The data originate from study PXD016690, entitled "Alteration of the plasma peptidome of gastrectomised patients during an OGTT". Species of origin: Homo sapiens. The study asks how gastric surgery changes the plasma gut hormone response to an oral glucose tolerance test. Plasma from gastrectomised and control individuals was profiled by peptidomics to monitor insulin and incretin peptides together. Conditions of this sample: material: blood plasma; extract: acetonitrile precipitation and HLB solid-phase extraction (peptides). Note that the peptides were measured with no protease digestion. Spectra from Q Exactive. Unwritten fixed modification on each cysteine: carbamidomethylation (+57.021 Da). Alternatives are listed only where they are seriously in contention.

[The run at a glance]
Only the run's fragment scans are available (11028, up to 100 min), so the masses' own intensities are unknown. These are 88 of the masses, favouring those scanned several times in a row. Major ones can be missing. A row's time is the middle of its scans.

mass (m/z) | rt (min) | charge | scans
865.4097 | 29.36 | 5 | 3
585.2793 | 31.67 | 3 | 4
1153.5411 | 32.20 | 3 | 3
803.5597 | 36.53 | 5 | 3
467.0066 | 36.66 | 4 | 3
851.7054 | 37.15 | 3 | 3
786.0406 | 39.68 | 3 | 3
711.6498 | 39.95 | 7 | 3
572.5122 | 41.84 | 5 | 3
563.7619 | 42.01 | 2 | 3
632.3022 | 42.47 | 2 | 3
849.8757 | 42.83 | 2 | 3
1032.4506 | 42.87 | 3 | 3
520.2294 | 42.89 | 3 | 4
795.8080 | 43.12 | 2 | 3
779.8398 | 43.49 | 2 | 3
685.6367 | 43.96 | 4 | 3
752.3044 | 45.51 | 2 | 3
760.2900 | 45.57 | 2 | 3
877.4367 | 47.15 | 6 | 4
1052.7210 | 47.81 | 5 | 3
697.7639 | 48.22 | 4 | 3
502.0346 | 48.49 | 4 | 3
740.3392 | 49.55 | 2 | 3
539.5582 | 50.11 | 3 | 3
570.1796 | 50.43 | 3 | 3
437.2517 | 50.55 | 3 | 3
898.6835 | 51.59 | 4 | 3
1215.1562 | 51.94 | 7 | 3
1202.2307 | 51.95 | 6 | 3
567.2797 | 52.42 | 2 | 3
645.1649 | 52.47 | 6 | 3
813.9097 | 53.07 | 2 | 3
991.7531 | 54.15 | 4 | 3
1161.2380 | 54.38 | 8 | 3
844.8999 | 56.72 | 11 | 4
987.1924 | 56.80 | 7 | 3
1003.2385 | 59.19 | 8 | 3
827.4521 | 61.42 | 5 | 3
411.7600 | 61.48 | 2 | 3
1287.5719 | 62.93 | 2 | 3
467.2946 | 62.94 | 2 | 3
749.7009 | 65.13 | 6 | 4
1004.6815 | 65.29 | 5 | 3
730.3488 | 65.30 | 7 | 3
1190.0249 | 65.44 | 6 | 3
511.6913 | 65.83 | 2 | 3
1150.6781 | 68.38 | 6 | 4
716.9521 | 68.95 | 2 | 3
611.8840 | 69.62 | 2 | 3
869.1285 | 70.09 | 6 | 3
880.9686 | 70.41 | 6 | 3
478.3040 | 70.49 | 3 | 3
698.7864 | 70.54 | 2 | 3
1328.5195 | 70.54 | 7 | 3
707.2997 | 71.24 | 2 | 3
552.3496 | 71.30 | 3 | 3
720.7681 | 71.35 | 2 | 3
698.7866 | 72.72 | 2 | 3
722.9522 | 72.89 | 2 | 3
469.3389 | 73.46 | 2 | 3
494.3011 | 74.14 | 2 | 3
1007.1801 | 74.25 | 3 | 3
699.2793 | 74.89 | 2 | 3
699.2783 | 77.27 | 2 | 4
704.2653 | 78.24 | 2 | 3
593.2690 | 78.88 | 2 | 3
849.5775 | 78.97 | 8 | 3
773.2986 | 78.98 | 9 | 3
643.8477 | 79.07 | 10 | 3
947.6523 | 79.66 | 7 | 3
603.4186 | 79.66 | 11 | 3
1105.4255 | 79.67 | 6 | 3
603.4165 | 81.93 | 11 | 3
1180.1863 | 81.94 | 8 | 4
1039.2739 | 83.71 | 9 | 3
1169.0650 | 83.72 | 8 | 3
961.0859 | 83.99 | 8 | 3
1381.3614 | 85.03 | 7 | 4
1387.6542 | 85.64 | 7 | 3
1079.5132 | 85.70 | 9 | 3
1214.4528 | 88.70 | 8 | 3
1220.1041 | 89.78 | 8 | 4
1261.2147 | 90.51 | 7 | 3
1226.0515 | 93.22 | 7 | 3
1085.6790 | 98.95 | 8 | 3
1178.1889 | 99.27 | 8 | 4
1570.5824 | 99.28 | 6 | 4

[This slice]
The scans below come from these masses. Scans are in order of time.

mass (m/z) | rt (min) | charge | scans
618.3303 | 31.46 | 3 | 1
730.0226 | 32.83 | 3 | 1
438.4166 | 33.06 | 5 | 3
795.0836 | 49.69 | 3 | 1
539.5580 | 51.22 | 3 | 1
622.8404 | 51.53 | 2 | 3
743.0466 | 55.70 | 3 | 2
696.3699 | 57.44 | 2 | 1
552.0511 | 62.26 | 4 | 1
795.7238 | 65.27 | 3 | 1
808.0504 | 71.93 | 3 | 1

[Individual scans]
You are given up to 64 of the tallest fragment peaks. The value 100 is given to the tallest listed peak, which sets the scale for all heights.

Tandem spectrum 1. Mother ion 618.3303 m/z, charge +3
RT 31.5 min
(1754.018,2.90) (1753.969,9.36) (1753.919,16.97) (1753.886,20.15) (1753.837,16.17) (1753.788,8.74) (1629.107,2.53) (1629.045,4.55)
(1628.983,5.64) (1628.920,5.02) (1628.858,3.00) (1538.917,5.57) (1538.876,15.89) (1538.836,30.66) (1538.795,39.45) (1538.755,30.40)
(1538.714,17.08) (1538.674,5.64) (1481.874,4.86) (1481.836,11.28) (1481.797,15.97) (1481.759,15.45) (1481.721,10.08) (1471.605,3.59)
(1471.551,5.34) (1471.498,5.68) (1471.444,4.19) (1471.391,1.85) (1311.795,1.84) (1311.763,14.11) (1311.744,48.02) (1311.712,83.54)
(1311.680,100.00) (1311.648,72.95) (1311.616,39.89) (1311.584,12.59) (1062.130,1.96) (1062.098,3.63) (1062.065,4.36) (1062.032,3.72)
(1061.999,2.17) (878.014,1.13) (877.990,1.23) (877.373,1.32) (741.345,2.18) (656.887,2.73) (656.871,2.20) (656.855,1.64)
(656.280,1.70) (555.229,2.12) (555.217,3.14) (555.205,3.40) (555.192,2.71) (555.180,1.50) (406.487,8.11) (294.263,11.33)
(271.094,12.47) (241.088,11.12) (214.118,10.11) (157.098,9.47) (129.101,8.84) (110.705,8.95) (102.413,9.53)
What each peak is:
1311.680 → y15
1481.797 → y17 +GI
1538.795 → y18 +G
1753.919 → y21 +GGT
157.098 → b2 +VG
214.118 → b3 +G
129.101 → a2
Suggested sequence: VGGTGGIGGVGGTGGVGNRAPR
Probability correct: 90%

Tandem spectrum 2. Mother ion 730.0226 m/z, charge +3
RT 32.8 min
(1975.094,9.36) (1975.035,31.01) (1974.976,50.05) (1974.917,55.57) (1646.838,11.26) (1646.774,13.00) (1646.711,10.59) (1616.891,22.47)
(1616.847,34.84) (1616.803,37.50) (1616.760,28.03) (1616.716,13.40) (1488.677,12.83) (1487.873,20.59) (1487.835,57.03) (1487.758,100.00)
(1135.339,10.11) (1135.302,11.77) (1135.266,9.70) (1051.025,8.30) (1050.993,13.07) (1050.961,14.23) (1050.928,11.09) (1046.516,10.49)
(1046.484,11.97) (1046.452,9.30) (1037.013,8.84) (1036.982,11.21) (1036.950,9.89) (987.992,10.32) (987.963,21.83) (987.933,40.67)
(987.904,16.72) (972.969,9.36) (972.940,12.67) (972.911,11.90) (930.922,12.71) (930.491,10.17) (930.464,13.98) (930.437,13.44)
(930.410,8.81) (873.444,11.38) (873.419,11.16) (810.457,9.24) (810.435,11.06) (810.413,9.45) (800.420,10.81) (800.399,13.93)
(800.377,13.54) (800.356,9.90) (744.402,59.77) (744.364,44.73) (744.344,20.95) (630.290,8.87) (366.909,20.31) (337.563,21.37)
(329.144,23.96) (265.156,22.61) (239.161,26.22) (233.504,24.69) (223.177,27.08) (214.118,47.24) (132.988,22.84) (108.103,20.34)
What each peak is:
1487.758 → y13
744.402 → y13 2+
1616.847 → y14 +E
873.444 → y15 2+ +E
930.464 → y16 2+ +N
1974.917 → y17 +D
987.963 → y17 2+
214.118 → b2 +VN
329.144 → b3 +D
800.399 → y14-NH3 2+
Suggested sequence: VNDNEEGFFSARGHRPLDK
Probability correct: 90%

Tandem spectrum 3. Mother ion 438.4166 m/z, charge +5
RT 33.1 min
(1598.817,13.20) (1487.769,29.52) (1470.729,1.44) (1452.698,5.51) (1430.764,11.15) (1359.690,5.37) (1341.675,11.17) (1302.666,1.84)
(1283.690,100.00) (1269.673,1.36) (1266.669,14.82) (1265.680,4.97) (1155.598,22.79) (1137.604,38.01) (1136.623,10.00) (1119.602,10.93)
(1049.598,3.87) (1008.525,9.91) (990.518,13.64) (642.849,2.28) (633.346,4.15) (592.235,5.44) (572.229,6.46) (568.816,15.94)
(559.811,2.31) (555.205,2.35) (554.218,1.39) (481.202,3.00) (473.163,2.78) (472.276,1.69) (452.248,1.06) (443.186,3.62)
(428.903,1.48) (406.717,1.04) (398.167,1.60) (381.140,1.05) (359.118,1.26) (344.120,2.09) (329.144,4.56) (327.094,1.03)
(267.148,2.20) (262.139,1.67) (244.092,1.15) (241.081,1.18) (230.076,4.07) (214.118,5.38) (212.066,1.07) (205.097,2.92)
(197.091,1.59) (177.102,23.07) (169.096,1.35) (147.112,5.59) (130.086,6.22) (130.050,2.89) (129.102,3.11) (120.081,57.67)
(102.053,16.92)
Same neutral mass as scan 2, in a different charge state and at about the same time. Shared peaks include scan 2's b2, b3 and y13.
What each peak is:
147.112 → y1 +K
262.139 → y2 +D
472.276 → y4 +PL
1049.598 → y9
1136.623 → y10 +S
568.816 → y10 2+
1283.690 → y11 +F
1430.764 → y12 +F
1487.769 → y13 +G
214.118 → b2 +VN
329.144 → b3 +D
443.186 → b4 +N
572.229 → b5 +E
129.102 → y1-H2O
130.086 → y1-NH3
1119.602 → y10-NH3
559.811 → y10-H2O 2+
1265.680 → y11-H2O
1266.669 → y11-NH3
633.346 → y11-H2O 2+
1598.817 → y14-H2O
197.091 → b2-NH3
554.218 → b5-H2O
555.205 → b5-NH3
177.102 → int. GF-CO
205.097 → int. GF
230.076 → int. ND
244.092 → int. NE
344.120 → int. NDN
359.118 → int. DNE
473.163 → int. NDNE
120.081 → imm(F)
Suggested sequence: VNDNEEGFFSARGHRPLDK
Probability correct: 99%

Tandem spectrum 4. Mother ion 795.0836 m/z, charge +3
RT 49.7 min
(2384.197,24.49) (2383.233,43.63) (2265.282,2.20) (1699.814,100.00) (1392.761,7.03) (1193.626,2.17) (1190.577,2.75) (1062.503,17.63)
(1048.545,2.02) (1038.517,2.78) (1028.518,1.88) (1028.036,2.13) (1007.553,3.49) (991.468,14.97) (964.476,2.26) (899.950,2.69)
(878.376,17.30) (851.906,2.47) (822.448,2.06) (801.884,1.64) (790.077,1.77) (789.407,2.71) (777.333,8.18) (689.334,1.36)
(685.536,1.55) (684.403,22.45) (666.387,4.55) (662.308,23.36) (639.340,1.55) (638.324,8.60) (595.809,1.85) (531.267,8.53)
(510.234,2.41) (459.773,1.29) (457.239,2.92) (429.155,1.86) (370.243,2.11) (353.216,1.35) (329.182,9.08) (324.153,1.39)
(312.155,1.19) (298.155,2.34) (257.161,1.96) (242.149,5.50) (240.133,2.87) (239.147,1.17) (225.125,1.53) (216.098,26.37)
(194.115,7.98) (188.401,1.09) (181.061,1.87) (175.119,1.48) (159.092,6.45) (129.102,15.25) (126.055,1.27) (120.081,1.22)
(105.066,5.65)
What each peak is:
175.119 → y1 +R
531.267 → y4 +PQM
662.308 → y5 +M
777.333 → y6 +D
878.376 → y7 +T
991.468 → y8 +L
1062.503 → y9 +A
595.809 → y10 2+ +K
801.884 → y13 2+ +PEW
1699.814 → y14 +P
899.950 → y15 2+ +V
1028.036 → y17 2+ +QK
216.098 → b2 +SQ
329.182 → b3 +L
457.239 → b4 +Q
684.403 → b6 +KV
1007.553 → b9 +PPE
1193.626 → b10 +W
1392.761 → b12 +KA
312.155 → b3-NH3
666.387 → b6-H2O
789.407 → p-NH3 3+
2383.233 → p
242.149 → int. QL
257.161 → int. QK
324.153 → int. PPE
370.243 → int. LQK
510.234 → int. PPEW
638.324 → int. PPEWK
159.092 → imm(W)
Suggested sequence: SQLQKVPPEWKALTDMPQMR
Probability correct: 99%

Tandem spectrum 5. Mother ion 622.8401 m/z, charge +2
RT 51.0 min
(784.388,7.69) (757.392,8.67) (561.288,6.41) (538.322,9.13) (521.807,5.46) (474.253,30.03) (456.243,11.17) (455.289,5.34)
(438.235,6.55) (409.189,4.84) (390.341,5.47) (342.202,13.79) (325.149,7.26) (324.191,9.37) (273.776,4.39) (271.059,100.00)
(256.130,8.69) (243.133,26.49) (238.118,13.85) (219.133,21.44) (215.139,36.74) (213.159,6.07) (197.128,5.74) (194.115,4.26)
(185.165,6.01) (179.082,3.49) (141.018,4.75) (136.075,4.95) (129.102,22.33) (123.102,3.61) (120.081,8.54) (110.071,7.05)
What each peak is:
219.133 → y2 +LS
474.253 → y5 +PGT
561.288 → y6 +S
243.133 → b2 +EI
342.202 → b3 +V
455.289 → b4 +L
456.243 → y5-H2O
324.191 → b3-H2O
538.322 → b5-H2O
215.139 → a2
185.165 → int. IV-CO
213.159 → int. IV
238.118 → int. PGT-H2O
256.130 → int. PGT
Suggested sequence: EIVLTQSPGTLS
Probability correct: 99%

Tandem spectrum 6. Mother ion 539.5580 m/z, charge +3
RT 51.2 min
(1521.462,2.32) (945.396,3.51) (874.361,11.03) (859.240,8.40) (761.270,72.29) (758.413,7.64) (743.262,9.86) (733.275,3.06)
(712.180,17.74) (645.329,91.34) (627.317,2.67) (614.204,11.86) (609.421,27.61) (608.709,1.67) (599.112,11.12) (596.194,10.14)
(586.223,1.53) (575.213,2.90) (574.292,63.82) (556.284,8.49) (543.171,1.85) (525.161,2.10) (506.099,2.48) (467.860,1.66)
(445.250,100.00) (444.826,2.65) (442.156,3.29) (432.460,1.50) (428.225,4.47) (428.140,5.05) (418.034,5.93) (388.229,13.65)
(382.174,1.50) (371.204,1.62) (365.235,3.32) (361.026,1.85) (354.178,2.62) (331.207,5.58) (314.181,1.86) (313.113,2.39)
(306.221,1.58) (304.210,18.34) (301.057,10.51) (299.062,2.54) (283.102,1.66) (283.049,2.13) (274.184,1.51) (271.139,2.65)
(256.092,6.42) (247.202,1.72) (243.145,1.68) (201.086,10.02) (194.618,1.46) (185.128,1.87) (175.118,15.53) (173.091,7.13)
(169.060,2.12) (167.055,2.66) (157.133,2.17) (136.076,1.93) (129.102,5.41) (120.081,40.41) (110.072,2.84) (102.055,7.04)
What each peak is:
243.145 → b2 +KN
371.204 → b3 +Q
428.225 → b4 +G
556.284 → b5 +Q
354.178 → b3-NH3
120.081 → imm(F)
Suggested sequence: KNQGQCGSCWAFSS
Probability correct: 90%

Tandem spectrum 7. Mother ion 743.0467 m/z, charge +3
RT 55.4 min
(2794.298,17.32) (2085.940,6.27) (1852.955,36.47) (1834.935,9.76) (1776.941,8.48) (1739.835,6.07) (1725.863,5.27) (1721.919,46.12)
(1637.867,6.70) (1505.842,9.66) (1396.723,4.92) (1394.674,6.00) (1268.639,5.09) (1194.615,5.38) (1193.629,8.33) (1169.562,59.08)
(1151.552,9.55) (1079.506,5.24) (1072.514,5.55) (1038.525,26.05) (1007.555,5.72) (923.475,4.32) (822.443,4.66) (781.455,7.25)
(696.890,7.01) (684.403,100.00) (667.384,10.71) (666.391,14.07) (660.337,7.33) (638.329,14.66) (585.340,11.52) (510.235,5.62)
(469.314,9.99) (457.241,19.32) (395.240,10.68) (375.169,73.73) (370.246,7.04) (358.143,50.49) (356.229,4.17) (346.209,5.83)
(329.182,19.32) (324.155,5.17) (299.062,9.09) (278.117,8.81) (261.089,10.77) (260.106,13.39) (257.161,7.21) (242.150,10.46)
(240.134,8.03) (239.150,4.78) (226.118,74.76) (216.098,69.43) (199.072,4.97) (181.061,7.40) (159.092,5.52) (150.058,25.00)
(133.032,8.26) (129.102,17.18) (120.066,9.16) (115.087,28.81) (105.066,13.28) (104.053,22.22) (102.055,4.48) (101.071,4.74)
Against scan 4, the neutral mass is about 156.11 Da lighter. Shared peaks include that scan's b2, b3, b4, b6, b9 and b10.
What each peak is:
150.058 → y1 +M
278.117 → y2 +Q
375.169 → y3 +P
216.098 → b2 +SQ
329.182 → b3 +L
457.241 → b4 +Q
585.340 → b5 +K
684.403 → b6 +V
781.455 → b7 +P
1007.555 → b9 +PE
1193.629 → b10 +W
696.890 → b12 2+ +KA
1505.842 → b13 +L
1721.919 → b15 +TD
1852.955 → b16 +M
260.106 → y2-H2O
261.089 → y2-NH3
358.143 → y3-NH3
199.072 → b2-NH3
666.391 → b6-H2O
1834.935 → b16-H2O
226.118 → int. PQ
242.150 → int. QL
257.161 → int. QK
324.155 → int. PPE
356.229 → int. QKV
370.246 → int. LQK
469.314 → int. LQKV
510.235 → int. PPEW
638.329 → int. PPEWK
101.071 → imm(Q)
102.055 → imm(E)
104.053 → imm(M)
159.092 → imm(W)
Suggested sequence: SQLQKVPPEWKALTDMPQM
Probability correct: 99%

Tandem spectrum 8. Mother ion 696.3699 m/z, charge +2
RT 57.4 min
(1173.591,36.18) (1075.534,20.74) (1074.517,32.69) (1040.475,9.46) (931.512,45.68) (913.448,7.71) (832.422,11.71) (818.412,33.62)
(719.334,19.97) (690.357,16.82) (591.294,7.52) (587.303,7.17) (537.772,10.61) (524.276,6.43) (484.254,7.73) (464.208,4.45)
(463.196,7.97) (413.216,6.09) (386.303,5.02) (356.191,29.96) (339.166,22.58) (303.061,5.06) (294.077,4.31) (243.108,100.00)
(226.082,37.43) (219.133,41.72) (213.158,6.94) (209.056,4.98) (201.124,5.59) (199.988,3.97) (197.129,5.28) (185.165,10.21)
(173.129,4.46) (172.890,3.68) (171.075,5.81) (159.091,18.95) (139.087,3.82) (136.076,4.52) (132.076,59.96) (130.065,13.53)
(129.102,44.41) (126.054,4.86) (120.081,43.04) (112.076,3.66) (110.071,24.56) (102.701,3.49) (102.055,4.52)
What each peak is:
219.133 → y2 +IS
243.108 → b2 +NQ
356.191 → b3 +I
413.216 → b4 +G
484.254 → b5 +A
1074.517 → b9
537.772 → b9 2+
1173.591 → b10 +V
587.303 → b10 2+
201.124 → y2-H2O
226.082 → b2-NH3
339.166 → b3-NH3
185.165 → int. VI-CO
213.158 → int. VI
463.196 → int. FWE
591.294 → int. KFWE
102.055 → imm(E)
120.081 → imm(F)
159.091 → imm(W)
Suggested sequence: NQIGAKFWEVIS
Probability correct: 99%

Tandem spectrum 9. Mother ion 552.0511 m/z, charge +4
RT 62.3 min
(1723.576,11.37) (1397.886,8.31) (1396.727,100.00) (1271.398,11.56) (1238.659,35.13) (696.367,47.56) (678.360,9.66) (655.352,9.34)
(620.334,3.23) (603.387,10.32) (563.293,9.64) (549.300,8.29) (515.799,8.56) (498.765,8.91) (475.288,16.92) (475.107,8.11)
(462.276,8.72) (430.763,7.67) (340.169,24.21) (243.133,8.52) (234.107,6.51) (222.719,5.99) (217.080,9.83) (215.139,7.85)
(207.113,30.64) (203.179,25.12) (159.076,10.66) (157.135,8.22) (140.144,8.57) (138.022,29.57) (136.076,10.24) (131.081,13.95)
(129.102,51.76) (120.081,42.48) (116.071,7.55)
What each peak is:
234.107 → y2 +NT
475.288 → y4 +KL
603.387 → y5 +K
498.765 → y8 2+ +EYT
563.293 → y9 2+ +E
1238.659 → y10 +L
655.352 → y11 2+ +A
1396.727 → y12 +S
462.276 → b4
549.300 → b5 +S
696.367 → b6 +F
620.334 → b16 3+
217.080 → y2-NH3
678.360 → b6-H2O
207.113 → a2
131.081 → int. SA-CO
159.076 → int. SA
215.139 → int. LE-CO
243.133 → int. LE
120.081 → imm(F)
136.076 → imm(Y)
Suggested sequence: SFKVSFLSALEEYTKKLNT
Probability correct: 99%

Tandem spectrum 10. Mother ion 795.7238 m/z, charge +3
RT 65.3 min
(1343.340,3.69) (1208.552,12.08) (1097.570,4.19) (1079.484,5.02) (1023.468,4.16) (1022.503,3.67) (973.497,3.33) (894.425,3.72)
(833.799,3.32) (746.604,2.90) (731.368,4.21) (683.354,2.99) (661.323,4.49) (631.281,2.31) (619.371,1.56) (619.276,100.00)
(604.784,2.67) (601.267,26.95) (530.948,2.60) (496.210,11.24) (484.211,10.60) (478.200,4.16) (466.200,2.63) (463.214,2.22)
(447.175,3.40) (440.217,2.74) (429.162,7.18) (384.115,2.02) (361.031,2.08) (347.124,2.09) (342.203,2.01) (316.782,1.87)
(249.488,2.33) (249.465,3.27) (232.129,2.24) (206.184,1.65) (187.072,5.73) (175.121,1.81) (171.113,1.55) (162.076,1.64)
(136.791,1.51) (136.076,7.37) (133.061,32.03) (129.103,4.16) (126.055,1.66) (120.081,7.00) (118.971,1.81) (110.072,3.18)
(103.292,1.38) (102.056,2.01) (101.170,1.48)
What each peak is:
133.061 → y1 +N
232.129 → y2 +V
731.368 → b7
894.425 → b8 +Y
1208.552 → b12
604.784 → b12 2+
661.323 → b13 2+ +L
342.203 → int. LLD
102.056 → imm(E)
120.081 → imm(F)
136.076 → imm(Y)
Suggested sequence: TTRTPSSYGAGELLDFSLADAVN
Probability correct: 90%

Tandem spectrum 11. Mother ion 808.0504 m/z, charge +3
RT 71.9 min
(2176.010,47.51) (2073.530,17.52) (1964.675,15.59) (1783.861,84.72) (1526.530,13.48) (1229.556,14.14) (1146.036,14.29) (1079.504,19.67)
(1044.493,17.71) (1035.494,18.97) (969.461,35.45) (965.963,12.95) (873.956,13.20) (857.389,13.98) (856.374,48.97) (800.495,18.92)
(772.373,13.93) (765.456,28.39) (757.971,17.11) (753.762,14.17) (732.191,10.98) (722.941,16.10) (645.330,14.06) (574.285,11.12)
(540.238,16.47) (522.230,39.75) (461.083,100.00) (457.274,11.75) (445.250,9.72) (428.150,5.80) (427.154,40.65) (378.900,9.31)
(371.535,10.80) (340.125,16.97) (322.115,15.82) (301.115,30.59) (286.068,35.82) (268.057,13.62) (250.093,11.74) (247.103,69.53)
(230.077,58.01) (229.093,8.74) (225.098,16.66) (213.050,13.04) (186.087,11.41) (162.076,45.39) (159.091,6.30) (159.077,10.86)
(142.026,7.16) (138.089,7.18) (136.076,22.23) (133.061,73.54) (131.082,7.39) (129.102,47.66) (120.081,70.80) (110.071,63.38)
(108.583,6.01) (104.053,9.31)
What each peak is:
133.061 → y1 +N
247.103 → y2 +N
340.125 → b3 +DSH
427.154 → b4 +S
540.238 → b5 +L
856.374 → b8 +TTN
969.461 → b9 +I
1229.556 → b11 +ME
1783.861 → b16
965.963 → b17 2+ +F
2176.010 → b20 +SSA
229.093 → y2-H2O
230.077 → y2-NH3
301.115 → y3-NH3
322.115 → b3-H2O
522.230 → b5-H2O
1044.493 → b19-NH3 2+
1079.504 → b20-H2O 2+
131.082 → int. SA-CO
159.077 → int. SA
186.087 → int. AN
225.098 → int. SH
104.053 → imm(M)
110.071 → imm(H)
120.081 → imm(F)
Suggested sequence: DSHSLTTNIMEILRGDFSSANN
Probability correct: 90%

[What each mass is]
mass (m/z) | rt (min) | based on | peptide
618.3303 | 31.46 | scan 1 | VGGTGGIGGVGGTGGVGNRAPR
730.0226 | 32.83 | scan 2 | VNDNEEGFFSARGHRPLDK
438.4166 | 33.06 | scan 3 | VNDNEEGFFSARGHRPLDK
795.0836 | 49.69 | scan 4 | SQLQKVPPEWKALTDMPQMR
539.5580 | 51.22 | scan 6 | KNQGQCGSCWAFSS
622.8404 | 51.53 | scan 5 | EIVLTQSPGTLS
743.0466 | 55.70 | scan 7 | SQLQKVPPEWKALTDMPQM
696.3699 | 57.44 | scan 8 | NQIGAKFWEVIS
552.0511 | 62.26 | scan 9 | SFKVSFLSALEEYTKKLNT
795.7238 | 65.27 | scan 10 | TTRTPSSYGAGELLDFSLADAVN
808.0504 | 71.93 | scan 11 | DSHSLTTNIMEILRGDFSSANN